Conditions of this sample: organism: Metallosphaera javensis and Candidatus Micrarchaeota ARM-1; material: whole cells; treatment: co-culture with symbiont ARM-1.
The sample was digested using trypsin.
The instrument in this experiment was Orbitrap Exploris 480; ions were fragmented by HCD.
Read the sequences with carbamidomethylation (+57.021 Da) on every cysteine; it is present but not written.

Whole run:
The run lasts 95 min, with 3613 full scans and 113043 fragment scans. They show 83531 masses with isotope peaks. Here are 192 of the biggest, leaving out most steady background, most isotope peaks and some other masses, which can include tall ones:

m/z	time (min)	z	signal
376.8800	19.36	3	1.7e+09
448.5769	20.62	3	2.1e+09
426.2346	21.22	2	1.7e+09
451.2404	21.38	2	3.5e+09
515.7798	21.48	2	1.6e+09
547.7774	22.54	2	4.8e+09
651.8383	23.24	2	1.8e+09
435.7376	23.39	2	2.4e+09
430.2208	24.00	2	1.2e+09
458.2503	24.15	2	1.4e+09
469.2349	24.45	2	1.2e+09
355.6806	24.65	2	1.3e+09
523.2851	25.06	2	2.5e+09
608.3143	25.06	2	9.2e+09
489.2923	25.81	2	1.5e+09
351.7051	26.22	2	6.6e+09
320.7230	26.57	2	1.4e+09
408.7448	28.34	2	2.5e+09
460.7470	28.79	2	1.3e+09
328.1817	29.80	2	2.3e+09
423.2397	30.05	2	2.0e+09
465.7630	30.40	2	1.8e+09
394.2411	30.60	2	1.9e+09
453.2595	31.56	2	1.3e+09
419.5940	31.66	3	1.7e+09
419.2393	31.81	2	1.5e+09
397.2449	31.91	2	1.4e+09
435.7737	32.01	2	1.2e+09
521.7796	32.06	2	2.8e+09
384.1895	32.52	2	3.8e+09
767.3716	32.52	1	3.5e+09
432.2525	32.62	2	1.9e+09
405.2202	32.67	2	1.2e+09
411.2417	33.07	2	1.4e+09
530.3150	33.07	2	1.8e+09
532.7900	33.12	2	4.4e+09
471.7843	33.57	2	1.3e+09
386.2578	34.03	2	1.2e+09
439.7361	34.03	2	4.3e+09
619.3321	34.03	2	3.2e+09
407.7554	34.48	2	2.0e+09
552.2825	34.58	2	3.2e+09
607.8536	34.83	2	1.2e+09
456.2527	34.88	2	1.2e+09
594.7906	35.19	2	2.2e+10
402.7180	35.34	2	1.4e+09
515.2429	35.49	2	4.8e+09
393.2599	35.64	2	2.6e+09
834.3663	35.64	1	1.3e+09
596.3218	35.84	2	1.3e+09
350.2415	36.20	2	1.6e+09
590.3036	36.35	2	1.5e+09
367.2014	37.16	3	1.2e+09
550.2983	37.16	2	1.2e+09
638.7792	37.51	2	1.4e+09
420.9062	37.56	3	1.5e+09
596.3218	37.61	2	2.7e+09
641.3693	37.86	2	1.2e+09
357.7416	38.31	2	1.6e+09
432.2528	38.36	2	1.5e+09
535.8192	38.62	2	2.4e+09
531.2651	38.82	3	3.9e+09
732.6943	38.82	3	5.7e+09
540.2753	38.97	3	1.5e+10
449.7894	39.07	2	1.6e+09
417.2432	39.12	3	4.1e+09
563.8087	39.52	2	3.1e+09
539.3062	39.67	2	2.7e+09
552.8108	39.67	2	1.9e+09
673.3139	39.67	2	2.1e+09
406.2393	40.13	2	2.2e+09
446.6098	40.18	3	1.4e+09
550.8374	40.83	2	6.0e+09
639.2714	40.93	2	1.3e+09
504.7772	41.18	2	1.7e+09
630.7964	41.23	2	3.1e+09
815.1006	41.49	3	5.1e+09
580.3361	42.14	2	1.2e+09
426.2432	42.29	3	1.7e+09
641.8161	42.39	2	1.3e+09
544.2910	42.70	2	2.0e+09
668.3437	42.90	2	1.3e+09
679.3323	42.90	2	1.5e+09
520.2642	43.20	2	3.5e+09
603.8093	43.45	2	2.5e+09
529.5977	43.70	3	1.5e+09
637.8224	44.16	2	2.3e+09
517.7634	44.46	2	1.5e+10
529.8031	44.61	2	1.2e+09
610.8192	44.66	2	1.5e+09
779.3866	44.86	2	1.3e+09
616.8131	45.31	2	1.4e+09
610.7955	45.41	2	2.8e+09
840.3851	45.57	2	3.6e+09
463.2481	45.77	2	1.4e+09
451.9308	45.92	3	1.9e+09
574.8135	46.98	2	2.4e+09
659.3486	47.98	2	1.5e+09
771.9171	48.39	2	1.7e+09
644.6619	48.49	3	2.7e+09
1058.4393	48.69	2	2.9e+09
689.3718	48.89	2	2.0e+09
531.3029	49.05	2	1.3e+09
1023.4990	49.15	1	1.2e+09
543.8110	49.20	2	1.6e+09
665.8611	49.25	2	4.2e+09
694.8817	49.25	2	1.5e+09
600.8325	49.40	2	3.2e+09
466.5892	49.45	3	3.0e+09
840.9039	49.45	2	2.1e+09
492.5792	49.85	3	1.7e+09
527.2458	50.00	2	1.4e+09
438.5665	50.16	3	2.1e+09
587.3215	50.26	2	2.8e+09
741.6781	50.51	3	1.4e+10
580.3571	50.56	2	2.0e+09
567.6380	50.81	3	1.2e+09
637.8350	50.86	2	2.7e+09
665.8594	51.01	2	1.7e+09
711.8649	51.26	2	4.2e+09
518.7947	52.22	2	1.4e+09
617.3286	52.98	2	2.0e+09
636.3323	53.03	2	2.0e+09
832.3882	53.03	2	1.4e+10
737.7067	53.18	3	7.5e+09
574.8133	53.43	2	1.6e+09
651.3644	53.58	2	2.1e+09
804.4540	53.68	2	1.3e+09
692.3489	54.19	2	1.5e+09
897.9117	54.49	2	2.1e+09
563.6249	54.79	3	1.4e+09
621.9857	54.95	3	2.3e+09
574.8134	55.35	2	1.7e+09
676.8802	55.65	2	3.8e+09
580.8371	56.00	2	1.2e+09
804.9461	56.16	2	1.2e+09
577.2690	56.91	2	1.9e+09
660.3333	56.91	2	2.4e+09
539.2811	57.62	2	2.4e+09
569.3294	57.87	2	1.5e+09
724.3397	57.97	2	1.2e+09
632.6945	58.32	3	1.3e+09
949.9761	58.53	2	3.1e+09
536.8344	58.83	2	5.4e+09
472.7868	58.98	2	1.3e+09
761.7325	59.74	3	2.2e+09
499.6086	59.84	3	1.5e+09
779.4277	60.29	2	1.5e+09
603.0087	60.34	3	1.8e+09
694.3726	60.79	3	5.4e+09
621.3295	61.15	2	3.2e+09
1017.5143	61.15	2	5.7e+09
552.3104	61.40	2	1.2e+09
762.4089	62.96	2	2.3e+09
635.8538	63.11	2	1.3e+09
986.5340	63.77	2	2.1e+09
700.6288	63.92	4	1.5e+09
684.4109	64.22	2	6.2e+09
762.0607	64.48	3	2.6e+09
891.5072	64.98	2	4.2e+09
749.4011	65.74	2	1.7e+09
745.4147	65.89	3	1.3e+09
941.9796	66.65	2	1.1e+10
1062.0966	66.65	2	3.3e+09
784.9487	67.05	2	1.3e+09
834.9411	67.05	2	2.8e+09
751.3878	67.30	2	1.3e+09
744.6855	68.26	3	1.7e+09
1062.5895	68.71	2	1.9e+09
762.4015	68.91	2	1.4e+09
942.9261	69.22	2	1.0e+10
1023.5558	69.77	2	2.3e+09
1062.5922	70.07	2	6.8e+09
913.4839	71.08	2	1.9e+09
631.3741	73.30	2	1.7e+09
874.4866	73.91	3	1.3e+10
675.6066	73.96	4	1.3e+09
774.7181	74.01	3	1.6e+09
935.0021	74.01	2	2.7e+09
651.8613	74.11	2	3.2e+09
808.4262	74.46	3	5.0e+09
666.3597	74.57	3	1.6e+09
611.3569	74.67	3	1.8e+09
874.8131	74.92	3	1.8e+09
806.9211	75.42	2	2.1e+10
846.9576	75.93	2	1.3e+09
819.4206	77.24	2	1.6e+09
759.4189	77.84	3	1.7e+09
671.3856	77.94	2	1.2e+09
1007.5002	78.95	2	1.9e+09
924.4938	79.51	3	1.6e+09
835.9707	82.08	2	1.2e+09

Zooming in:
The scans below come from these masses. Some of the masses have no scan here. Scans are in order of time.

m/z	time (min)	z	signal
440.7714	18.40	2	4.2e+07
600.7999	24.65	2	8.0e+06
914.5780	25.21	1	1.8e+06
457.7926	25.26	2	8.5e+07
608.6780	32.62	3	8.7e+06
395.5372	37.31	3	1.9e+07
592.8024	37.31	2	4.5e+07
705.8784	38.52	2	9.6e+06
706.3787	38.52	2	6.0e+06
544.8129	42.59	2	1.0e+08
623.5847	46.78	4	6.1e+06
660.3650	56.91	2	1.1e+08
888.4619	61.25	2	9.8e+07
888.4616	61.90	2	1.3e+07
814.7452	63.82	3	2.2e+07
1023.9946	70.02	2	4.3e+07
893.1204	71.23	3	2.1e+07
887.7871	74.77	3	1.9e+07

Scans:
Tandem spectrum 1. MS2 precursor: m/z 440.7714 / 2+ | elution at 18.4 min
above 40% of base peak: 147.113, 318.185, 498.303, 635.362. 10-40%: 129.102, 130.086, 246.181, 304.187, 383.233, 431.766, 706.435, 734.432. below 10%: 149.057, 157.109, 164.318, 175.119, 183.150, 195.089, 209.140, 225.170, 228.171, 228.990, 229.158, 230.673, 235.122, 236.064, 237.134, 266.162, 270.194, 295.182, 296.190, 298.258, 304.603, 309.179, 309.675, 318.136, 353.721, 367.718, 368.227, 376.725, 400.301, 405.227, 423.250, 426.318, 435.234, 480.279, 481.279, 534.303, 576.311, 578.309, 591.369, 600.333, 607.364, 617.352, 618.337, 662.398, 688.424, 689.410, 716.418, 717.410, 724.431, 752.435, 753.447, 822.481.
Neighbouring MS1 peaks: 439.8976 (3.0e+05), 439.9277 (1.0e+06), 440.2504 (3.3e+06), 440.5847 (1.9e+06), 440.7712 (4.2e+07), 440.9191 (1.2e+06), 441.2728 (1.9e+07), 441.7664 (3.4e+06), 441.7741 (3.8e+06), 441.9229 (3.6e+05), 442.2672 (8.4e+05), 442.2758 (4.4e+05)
Peaks accounted for:
147.113  y1
246.181  y2
724.431  y6
270.194  b2
498.303  b4
635.362  b5
318.185  b5²⁺
734.432  b6
367.718  b6²⁺
129.102  y1-H2O
130.086  y1-NH3
228.171  y2-H2O
229.158  y2-NH3
481.279  b4-NH3
617.352  b5-H2O
618.337  b5-NH3
309.179  b5-H2O²⁺
309.675  b5-NH3²⁺
716.418  b6-H2O
717.410  b6-NH3
607.364  a5
706.435  a6
431.766  precursor-H2O²⁺
209.140  HV-CO internal
237.134  HV internal
Suggested sequence: RLIDHVK 95%

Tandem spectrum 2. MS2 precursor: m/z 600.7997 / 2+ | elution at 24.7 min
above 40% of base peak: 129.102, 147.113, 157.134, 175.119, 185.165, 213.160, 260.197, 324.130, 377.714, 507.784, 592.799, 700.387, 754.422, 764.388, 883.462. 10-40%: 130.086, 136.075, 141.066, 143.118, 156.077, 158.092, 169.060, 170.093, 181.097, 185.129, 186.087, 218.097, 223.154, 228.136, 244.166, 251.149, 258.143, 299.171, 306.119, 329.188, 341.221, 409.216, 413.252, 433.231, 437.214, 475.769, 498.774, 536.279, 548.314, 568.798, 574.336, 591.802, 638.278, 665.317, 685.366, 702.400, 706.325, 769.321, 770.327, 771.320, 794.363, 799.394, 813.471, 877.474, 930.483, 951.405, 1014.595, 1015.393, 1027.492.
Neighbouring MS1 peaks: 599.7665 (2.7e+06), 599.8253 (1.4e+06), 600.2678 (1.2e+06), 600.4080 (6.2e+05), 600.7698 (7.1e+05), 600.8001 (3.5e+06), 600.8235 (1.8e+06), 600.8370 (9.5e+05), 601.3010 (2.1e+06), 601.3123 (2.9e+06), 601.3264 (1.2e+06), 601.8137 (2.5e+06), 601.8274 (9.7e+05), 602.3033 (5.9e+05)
Peaks accounted for:
147.113  y1
260.197  y2
764.388  y6
877.474  y7
324.130  b3
437.214  b4
536.279  b5
665.317  b6
794.363  b7
129.102  y1-H2O
130.086  y1-NH3
700.387  y6-CH4SO
813.471  y7-CH4SO
169.060  b2-H2O
306.119  b3-H2O
568.798  precursor-CH4SO²⁺
591.802  precursor-H2O²⁺
Suggested sequence: ADHLVEEM[Oxidation]LK 99%

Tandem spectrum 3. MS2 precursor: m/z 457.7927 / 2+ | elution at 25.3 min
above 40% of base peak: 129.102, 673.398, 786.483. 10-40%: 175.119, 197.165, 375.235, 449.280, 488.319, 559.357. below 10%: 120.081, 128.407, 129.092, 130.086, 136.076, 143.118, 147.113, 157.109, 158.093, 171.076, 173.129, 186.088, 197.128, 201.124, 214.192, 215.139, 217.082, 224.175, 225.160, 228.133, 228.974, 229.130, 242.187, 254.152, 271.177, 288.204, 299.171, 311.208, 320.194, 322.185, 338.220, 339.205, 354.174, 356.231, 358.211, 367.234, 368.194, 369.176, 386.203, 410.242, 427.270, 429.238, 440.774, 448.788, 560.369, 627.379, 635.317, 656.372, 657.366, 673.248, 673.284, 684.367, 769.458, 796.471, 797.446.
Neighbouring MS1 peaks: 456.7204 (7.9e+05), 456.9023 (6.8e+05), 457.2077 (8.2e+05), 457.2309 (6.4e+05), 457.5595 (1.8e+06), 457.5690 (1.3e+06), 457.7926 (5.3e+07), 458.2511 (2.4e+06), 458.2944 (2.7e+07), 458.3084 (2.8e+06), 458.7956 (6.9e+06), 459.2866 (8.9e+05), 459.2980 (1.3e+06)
Peaks accounted for:
175.119  y1
288.204  y2
375.235  y3
488.319  y4
559.357  y5
673.398  y6
786.483  y7
242.187  b2
356.231  b3
427.270  b4
627.379  b6
157.109  y1-H2O
158.093  y1-NH3
271.177  y2-NH3
358.211  y3-NH3
656.372  y6-NH3
769.458  y7-NH3
224.175  b2-H2O
225.160  b2-NH3
338.220  b3-H2O
339.205  b3-NH3
410.242  b4-NH3
214.192  a2
448.788  precursor-H2O²⁺
449.280  precursor-NH3²⁺
173.129  IS-CO internal
186.088  NA internal
201.124  IS internal
228.133  LN internal
299.171  LNA internal
386.203  NAIS internal
Suggested sequence: KLNAISLR 99%

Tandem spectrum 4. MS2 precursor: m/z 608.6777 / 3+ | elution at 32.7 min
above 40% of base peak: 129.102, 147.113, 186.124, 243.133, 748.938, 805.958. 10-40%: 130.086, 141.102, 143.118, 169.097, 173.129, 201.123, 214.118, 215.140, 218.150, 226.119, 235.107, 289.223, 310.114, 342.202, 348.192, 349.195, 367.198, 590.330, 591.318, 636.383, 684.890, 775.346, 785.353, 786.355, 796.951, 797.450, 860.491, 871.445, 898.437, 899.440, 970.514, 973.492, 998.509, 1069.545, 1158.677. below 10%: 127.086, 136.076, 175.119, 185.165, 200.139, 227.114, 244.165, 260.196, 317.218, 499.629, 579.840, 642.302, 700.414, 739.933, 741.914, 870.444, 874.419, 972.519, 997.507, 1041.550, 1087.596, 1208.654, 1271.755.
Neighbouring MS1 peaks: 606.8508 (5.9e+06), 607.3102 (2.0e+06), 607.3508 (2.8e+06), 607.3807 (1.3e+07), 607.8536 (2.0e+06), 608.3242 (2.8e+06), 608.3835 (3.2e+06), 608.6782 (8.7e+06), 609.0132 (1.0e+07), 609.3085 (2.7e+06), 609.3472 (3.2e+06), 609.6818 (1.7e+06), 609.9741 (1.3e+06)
Peaks accounted for:
147.113  y1
289.223  y2
1158.677  y10
579.840  y10²⁺
1271.755  y11
636.383  y11²⁺
700.414  y12²⁺
748.938  y13²⁺
499.629  y13³⁺
805.958  y14²⁺
214.118  b2
129.102  y1-H2O
130.086  y1-NH3
739.933  y13-H2O²⁺
796.951  y14-H2O²⁺
797.450  y14-NH3²⁺
186.124  a2
342.202  VEL internal
Suggested sequence: NVNPQLAEK[Methyl]AVELDK[Methyl]K 15%; NVNPQLAEKAVELD[Methyl]K[Methyl]K 10%; NVNPQLAE[Methyl]KAVELDK[Methyl]K 5%; NVNPQLAEKAVE[Methyl]LDK[Methyl]K 5%

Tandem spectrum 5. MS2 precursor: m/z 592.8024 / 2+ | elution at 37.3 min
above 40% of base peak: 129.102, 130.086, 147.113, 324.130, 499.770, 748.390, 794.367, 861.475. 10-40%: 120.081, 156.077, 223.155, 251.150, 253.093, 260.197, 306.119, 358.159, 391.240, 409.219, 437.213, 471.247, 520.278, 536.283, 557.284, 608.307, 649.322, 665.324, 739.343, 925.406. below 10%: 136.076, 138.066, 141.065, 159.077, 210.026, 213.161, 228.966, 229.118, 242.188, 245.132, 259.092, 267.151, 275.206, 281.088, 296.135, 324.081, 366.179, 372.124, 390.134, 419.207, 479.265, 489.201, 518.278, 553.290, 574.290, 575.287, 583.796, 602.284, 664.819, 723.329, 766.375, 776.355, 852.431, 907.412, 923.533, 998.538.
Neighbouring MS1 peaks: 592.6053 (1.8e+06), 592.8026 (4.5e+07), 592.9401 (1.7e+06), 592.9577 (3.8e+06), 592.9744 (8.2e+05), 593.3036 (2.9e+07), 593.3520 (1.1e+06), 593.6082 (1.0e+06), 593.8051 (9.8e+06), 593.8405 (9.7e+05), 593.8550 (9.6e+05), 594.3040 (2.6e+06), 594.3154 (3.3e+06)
Compared with scan 2, this peptide measures about 15.99 Da lighter. Shared peaks include that scan's b3, b4, b5, b6, b7, y1 and y2. Shifted by that mass: scan 2's y6 to 748.390, y7 to 861.475.
Peaks accounted for:
147.113  y1
260.197  y2
391.240  y3
520.278  y4
649.322  y5
748.390  y6
861.475  y7
998.538  y8
499.770  y8²⁺
557.284  y9²⁺
324.130  b3
437.213  b4
536.283  b5
665.324  b6
794.367  b7
925.406  b8
129.102  y1-H2O
130.086  y1-NH3
242.188  y2-H2O
306.119  b3-H2O
419.207  b4-H2O
776.355  b7-H2O
159.077  a2
296.135  a3
409.219  a4
766.375  a7
583.796  precursor-H2O²⁺
213.161  LV internal
223.155  HL-CO internal
229.118  VE internal
245.132  ML internal
251.150  HL internal
253.093  DH internal
259.092  EE internal
358.159  VEE internal
366.179  DHL internal
372.124  EEM-H2O internal
390.134  EEM internal
471.247  LVEE internal
479.265  HLVE internal
489.201  VEEM internal
Suggested sequence: ADHLVEEMLK 99%

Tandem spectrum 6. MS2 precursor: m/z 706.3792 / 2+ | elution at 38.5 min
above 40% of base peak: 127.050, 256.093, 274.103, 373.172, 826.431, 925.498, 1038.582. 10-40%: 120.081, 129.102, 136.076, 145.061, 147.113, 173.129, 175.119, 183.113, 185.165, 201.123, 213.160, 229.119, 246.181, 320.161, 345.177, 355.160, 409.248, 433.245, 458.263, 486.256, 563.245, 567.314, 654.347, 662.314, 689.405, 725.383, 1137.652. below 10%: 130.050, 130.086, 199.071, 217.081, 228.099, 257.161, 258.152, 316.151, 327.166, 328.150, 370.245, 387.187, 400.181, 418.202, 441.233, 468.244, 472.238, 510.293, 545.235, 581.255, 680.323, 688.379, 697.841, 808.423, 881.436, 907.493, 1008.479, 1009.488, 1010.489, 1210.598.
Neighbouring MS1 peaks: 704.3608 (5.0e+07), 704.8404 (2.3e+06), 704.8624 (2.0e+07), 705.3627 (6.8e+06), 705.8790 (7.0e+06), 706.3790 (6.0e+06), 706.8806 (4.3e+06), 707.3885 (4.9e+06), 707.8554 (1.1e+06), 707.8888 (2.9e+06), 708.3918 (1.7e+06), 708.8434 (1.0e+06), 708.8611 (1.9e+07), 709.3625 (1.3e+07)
Peaks accounted for:
147.113  y1
246.181  y2
409.248  y3
510.293  y4
567.314  y5
654.347  y6
725.383  y7
826.431  y8
925.498  y9
1038.582  y10
1137.652  y11
145.061  b2
274.103  b3
373.172  b4
486.256  b5
129.102  y1-H2O
130.086  y1-NH3
808.423  y8-H2O
907.493  y9-H2O
127.050  b2-H2O
256.093  b3-H2O
355.160  b4-H2O
468.244  b5-H2O
345.177  a4
458.263  a5
173.129  VT-CO internal
183.113  VT-H2O internal
185.165  VI-CO internal
199.071  SE-H2O internal
201.123  VT internal
213.160  VI internal
217.081  SE internal
229.119  EV internal
316.151  SEV internal
136.076  immonium Y
Suggested sequence: GSEVIVTASGTYVK with an M+1 precursor 99%

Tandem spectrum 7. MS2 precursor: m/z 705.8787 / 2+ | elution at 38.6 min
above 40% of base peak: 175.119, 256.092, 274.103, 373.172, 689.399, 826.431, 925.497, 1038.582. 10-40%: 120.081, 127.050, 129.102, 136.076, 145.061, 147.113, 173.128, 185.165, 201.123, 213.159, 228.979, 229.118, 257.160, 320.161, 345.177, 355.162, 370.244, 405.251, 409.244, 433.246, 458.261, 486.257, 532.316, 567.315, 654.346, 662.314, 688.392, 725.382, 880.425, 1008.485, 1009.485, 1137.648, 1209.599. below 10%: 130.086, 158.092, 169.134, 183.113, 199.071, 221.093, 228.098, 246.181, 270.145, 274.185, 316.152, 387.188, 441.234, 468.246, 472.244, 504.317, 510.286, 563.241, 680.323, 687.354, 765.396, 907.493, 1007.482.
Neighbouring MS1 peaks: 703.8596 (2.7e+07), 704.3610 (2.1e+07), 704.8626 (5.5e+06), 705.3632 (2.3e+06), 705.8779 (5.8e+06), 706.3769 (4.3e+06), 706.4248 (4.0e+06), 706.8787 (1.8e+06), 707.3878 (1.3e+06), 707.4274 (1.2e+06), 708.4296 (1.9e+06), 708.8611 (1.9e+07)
Peaks accounted for:
147.113  y1
246.181  y2
409.244  y3
510.286  y4
567.315  y5
654.346  y6
725.382  y7
826.431  y8
925.497  y9
1038.582  y10
1137.648  y11
145.061  b2
274.103  b3
373.172  b4
486.257  b5
129.102  y1-H2O
130.086  y1-NH3
907.493  y9-H2O
127.050  b2-H2O
256.092  b3-H2O
355.162  b4-H2O
468.246  b5-H2O
345.177  a4
458.261  a5
173.128  VT-CO internal
183.113  VT-H2O internal
185.165  VI-CO internal
201.123  VT internal
213.159  VI internal
229.118  EV internal
316.152  SEV internal
136.076  immonium Y
Suggested sequence: GSEVIVTASGTYVK 99%

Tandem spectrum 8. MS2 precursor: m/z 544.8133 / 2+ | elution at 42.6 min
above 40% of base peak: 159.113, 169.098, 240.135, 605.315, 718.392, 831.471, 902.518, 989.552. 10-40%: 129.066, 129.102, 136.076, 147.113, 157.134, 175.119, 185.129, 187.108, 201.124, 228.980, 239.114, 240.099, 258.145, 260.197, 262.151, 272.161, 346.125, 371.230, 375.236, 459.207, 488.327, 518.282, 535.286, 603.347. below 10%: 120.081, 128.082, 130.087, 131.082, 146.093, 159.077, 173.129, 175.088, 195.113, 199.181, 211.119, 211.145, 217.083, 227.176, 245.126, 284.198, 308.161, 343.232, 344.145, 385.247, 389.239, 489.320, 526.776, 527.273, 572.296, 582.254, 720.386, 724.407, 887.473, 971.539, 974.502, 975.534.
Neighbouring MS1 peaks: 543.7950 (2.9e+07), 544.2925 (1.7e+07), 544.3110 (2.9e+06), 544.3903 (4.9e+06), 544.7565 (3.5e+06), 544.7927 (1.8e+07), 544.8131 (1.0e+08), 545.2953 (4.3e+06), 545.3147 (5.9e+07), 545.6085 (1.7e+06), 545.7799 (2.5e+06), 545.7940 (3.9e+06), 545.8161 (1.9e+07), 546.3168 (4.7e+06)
Peaks accounted for:
147.113  y1
260.197  y2
389.239  y3
518.282  y4
605.315  y5
718.392  y6
902.518  y8
989.552  y9
187.108  b2
258.145  b3
371.230  b4
129.102  y1-H2O
130.087  y1-NH3
971.539  y9-H2O
169.098  b2-H2O
240.135  b3-H2O
159.113  a2
343.232  a4
131.082  SA-CO internal
157.134  AL-CO internal
159.077  SA internal
173.129  LS-CO internal
185.129  AL internal
199.181  LL-CO internal
201.124  LS internal
217.083  SE internal
227.176  LL internal
272.161  SAL internal
346.125  SEE internal
385.247  SALL internal
459.207  LSEE internal
Suggested sequence: VSALLSEELK 99%

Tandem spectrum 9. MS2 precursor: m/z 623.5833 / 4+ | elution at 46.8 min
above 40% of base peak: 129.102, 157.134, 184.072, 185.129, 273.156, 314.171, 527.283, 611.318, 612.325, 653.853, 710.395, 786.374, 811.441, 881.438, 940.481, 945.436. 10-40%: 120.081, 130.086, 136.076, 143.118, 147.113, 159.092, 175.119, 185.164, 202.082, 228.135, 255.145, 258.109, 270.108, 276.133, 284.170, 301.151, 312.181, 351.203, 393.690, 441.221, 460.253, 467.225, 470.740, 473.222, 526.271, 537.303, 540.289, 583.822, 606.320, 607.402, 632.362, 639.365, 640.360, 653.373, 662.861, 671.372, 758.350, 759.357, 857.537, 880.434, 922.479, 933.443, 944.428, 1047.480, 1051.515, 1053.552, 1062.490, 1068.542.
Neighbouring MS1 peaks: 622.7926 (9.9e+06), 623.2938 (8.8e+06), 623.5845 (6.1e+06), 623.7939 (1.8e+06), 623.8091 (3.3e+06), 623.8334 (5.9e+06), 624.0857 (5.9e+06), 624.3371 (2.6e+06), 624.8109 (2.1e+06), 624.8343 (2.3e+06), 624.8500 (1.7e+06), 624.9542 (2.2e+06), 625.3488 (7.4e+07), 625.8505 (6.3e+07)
Peaks accounted for:
175.119  y1
312.181  y2
441.221  y3
540.289  y4
653.373  y5
710.395  y6
811.441  y7
940.481  y8
314.171  y8³⁺
1068.542  y9
612.325  y17³⁺
301.151  b3
662.861  b13²⁺
922.479  y8-H2O
1051.515  y9-NH3
653.853  b13-H2O²⁺
273.156  a3
Suggested sequence: KGDKVEP[Oxidation]GDILGVVQETGLVEHR 60%

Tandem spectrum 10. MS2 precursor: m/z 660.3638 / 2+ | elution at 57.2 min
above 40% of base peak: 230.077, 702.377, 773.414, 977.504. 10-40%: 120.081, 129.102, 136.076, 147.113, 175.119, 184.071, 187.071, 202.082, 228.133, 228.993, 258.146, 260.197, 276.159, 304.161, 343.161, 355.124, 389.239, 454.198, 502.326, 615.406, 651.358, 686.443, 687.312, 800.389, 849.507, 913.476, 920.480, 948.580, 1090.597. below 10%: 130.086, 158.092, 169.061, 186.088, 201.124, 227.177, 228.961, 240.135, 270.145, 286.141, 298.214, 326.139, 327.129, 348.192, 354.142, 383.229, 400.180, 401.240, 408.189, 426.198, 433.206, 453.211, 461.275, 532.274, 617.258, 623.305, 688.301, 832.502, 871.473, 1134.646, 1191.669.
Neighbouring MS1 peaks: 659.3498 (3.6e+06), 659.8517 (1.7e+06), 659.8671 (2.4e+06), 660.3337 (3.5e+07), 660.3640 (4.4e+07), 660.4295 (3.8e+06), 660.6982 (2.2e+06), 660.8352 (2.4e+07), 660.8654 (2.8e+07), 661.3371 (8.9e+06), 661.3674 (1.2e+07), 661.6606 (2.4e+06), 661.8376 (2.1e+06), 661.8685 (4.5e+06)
Peaks accounted for:
147.113  y1
276.159  y2
389.239  y3
502.326  y4
615.406  y5
686.443  y6
849.507  y7
948.580  y8
1134.646  y10
1191.669  y11
186.088  b2
129.102  y1-H2O
130.086  y1-NH3
258.146  y2-H2O
169.061  b2-NH3
354.142  b4-H2O
355.124  b4-NH3
453.211  b5-H2O
454.198  b5-NH3
617.258  b6-NH3
687.312  b7-H2O
688.301  b7-NH3
800.389  b8-H2O
913.476  b9-H2O
158.092  a2
651.358  precursor-H2O²⁺
286.141  GEV internal
298.214  AIL internal
343.161  GGEV internal
348.192  YAI internal
461.275  YAIL internal
136.076  immonium Y
Suggested sequence: QGGEVYAILLEK 99%

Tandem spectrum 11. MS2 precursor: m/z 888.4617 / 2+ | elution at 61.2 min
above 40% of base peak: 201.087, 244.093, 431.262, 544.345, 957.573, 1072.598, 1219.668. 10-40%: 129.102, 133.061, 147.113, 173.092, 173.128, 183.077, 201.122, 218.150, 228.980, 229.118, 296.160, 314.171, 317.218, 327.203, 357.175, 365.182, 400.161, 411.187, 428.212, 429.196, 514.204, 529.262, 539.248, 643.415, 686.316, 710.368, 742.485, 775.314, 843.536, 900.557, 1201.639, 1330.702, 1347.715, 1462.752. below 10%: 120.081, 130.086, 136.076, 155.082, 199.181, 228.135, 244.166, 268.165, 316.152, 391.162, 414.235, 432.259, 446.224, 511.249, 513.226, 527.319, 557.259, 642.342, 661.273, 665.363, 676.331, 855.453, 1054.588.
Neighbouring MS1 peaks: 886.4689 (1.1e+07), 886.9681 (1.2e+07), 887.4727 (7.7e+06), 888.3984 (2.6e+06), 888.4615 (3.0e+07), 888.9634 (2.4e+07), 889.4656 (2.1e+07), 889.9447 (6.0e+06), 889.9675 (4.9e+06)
Peaks accounted for:
147.113  y1
218.150  y2
317.218  y3
431.262  y4
544.345  y5
643.415  y6
742.485  y7
843.536  y8
900.557  y9
957.573  y10
1072.598  y11
1219.668  y12
1347.715  y13
1462.752  y14
201.087  b2
314.171  b3
429.196  b4
557.259  b5
129.102  y1-H2O
130.086  y1-NH3
201.122  y2-NH3
414.235  y4-NH3
527.319  y5-NH3
1054.588  y11-H2O
1330.702  y13-NH3
665.363  y13-H2O²⁺
183.077  b2-H2O
296.160  b3-H2O
411.187  b4-H2O
539.248  b5-H2O
686.316  b6-H2O
173.092  a2
529.262  a5
228.135  IN internal
229.118  LD internal
244.093  DQ internal
327.203  VIN internal
357.175  LDQ internal
391.162  DQF internal
428.212  ALDQ internal
120.081  immonium F
Suggested sequence: EALDQFS[Formyl]GGTVVINVAK 90%

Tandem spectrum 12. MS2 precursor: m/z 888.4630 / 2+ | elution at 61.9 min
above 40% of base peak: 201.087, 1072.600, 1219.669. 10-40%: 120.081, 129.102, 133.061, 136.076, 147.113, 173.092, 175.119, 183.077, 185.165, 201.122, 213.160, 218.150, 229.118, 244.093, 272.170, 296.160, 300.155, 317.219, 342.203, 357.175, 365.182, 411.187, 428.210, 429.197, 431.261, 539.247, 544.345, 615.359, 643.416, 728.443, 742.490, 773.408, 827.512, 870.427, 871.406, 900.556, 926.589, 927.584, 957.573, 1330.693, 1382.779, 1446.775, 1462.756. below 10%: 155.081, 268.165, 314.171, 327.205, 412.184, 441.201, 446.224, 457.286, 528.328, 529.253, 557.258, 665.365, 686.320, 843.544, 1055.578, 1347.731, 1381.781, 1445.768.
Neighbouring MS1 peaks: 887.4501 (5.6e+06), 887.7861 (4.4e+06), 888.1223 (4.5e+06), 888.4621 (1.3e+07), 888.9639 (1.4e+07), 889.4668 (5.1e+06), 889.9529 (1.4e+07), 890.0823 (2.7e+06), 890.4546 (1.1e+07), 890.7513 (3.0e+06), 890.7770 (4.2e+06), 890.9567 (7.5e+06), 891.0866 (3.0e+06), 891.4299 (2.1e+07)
The same precursor as scan 11. Shared peaks include scan 11's y6, y7, y9, y10, y11, y12, y13 and y14.
Peaks accounted for:
147.113  y1
218.150  y2
317.219  y3
431.261  y4
544.345  y5
643.416  y6
742.490  y7
900.556  y9
957.573  y10
1072.600  y11
1219.669  y12
1347.731  y13
1462.756  y14
201.087  b2
314.171  b3
429.197  b4
557.258  b5
129.102  y1-H2O
201.122  y2-NH3
1055.578  y11-NH3
1330.693  y13-NH3
665.365  y13-H2O²⁺
183.077  b2-H2O
296.160  b3-H2O
411.187  b4-H2O
539.247  b5-H2O
686.320  b6-H2O
173.092  a2
185.165  VI-CO internal
213.160  VI internal
229.118  LD internal
244.093  DQ internal
300.155  ALD internal
327.205  VIN internal
357.175  LDQ internal
120.081  immonium F
Suggested sequence: EALDQFS[Formyl]GGTVVINVAK 90%

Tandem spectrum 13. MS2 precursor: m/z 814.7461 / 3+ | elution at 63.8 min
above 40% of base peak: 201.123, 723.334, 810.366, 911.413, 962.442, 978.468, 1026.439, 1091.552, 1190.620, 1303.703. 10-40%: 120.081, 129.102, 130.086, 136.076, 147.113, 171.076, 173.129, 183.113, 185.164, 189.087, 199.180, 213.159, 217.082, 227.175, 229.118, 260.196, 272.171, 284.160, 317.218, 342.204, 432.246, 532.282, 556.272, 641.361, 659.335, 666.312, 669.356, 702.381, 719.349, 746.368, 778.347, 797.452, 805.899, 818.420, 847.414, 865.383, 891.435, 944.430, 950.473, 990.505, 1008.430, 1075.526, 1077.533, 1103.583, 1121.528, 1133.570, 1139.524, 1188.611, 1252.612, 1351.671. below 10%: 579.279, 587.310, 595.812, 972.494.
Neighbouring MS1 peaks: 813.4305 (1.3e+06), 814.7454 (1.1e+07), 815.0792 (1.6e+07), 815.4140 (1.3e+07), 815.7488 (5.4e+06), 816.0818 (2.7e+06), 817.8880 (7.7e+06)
Peaks accounted for:
147.113  y1
260.196  y2
317.218  y3
432.246  y4
579.279  y5
666.312  y6
723.334  y7
810.366  y8
911.413  y9
1026.439  y10
1139.524  y11
1252.612  y12
1351.671  y13
201.123  b2
978.468  b9
1091.552  b10
1190.620  b11
595.812  b11²⁺
1303.703  b12
129.102  y1-H2O
130.086  y1-NH3
659.335  y7-CH4SO
746.368  y8-CH4SO
847.414  y9-CH4SO
962.442  y10-CH4SO
1008.430  y10-H2O
1075.526  y11-CH4SO
1188.611  y12-CH4SO
805.899  y15-NH3²⁺
183.113  b2-H2O
284.160  b3-H2O
173.129  a2
950.473  a9
171.076  ST-H2O internal
185.164  IV-CO internal
189.087  ST internal
199.180  LL-CO internal
213.159  IV internal
217.082  DT internal
227.175  LL internal
229.118  LD internal
342.204  LLD internal
120.081  immonium F
136.076  immonium Y
Suggested sequence: ISTATGFHYIVLLDTSGSM[Oxidation]DGLK 99%

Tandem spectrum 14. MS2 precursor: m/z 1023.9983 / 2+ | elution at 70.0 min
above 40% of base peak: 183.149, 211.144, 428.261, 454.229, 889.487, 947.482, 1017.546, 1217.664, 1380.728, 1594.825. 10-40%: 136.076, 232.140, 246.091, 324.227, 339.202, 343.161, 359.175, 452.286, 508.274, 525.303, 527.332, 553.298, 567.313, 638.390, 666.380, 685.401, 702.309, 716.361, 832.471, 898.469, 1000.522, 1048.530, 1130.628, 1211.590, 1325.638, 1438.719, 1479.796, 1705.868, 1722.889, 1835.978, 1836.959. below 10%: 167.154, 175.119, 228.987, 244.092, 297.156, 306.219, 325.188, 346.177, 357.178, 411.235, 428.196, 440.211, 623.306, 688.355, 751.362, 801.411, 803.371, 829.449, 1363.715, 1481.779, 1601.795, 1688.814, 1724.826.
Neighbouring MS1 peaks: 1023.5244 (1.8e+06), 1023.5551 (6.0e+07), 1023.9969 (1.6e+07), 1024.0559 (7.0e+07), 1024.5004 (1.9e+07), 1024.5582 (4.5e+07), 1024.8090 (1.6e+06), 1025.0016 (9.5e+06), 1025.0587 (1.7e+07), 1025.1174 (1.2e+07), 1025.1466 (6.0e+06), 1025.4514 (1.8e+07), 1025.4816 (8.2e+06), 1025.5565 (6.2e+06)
Peaks accounted for:
508.274  y4
623.306  y5
751.362  y6
947.482  y8
1048.530  y9
1211.590  y10
1325.638  y11
1438.719  y12
1601.795  y13
1688.814  y14
246.091  b2
359.175  b3
428.196  b4-H2O
136.076  immonium Y
Suggested sequence: MNLSYLNYTPVQDFDVK 99%

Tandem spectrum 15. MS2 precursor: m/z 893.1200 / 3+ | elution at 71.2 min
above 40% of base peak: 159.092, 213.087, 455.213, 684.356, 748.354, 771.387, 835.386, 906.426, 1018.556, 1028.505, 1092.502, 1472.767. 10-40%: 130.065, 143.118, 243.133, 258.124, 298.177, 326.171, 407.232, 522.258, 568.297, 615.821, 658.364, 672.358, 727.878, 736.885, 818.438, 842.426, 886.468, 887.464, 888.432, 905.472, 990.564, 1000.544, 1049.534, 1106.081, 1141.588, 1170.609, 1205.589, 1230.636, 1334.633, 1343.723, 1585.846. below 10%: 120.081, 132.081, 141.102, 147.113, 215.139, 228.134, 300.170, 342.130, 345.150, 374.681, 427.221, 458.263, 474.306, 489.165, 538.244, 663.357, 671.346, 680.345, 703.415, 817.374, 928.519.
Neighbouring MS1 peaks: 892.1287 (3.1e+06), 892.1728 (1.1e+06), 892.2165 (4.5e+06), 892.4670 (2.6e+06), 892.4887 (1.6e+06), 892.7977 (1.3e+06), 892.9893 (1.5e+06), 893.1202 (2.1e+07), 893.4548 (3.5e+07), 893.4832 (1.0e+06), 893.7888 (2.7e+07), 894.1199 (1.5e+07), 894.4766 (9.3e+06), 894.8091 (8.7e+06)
Peaks accounted for:
147.113  y1
407.232  y3
522.258  y4
748.354  y6
374.681  y6²⁺
835.386  y7
906.426  y8
1092.502  y9
1205.589  y10
1334.633  y11
1230.636  b11
615.821  b11²⁺
1343.723  b12
672.358  b12²⁺
1472.767  b13
736.885  b13²⁺
1585.846  b14
886.468  b15²⁺
458.263  y4-CH4SO
684.356  y6-CH4SO
771.387  y7-CH4SO
817.374  y7-H2O
842.426  y8-CH4SO
1028.505  y9-CH4SO
538.244  y9-NH3²⁺
1141.588  y10-CH4SO
663.357  b12-H2O²⁺
727.878  b13-H2O²⁺
215.139  LT internal
243.133  EI internal
258.124  WA internal
298.177  SLP internal
300.170  IW internal
342.130  PED internal
427.221  SLPE internal
489.165  PEDM[Oxidation] internal
120.081  immonium F
159.092  immonium W
Suggested sequence: FKALTQDSLPEIEIWASPEDM[Oxidation]LK 90%

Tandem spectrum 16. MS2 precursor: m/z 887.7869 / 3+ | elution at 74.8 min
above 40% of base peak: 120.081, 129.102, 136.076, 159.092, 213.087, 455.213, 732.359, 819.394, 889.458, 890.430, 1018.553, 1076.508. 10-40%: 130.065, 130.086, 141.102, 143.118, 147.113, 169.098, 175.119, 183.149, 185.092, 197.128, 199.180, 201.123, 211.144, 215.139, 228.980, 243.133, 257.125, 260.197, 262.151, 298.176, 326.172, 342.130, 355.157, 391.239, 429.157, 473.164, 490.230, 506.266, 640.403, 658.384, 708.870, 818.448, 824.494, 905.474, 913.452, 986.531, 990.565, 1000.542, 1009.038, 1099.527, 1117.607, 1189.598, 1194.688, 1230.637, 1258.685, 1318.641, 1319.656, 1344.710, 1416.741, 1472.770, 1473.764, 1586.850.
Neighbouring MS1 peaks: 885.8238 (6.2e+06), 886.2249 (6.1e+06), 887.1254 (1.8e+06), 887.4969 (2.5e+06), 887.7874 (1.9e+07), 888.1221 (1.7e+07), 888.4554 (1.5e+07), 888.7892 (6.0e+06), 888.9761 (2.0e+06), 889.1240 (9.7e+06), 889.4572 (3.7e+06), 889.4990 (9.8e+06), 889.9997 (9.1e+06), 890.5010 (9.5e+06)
Relative to scan 15, the neutral mass is about 16.00 Da lighter. The peaks in common include that scan's b11, b13 and y1. Moved by the same mass: scan 15's y3 to 391.239, y4 to 506.266, y6 to 732.359, y7 to 819.394, y8 to 890.430.
Peaks accounted for:
147.113  y1
260.197  y2
391.239  y3
506.266  y4
732.359  y6
819.394  y7
890.430  y8
1076.508  y9
1189.598  y10
1318.641  y11
1230.637  b11
1472.770  b13
129.102  y1-H2O
130.086  y1-NH3
986.531  b9-H2O
298.176  SLP internal
342.130  PED internal
120.081  immonium F
159.092  immonium W
1319.656  y11 iso1
1473.764  b13 iso1
Suggested sequence: FKALTQDSLPEIEIWASPEDMLK 99%

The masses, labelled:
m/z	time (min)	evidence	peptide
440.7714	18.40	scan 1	RLIDHVK
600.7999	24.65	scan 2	ADHLVEEM[Oxidation]LK
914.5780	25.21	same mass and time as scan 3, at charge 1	KLNAISLR
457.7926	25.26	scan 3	KLNAISLR
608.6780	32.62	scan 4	NVNPQLAEK[Methyl]AVELDK[Methyl]K (only a guess)
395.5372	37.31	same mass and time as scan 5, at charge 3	ADHLVEEMLK
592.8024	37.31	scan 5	ADHLVEEMLK
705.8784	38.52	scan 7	GSEVIVTASGTYVK
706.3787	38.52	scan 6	GSEVIVTASGTYVK with an M+1 precursor
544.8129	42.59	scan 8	VSALLSEELK
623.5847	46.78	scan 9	KGDKVEP[Oxidation]GDILGVVQETGLVEHR (uncertain)
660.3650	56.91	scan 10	QGGEVYAILLEK
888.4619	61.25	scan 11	EALDQFS[Formyl]GGTVVINVAK
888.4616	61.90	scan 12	EALDQFS[Formyl]GGTVVINVAK
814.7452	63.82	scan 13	ISTATGFHYIVLLDTSGSM[Oxidation]DGLK
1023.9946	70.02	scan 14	MNLSYLNYTPVQDFDVK
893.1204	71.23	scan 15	FKALTQDSLPEIEIWASPEDM[Oxidation]LK
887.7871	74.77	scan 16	FKALTQDSLPEIEIWASPEDMLK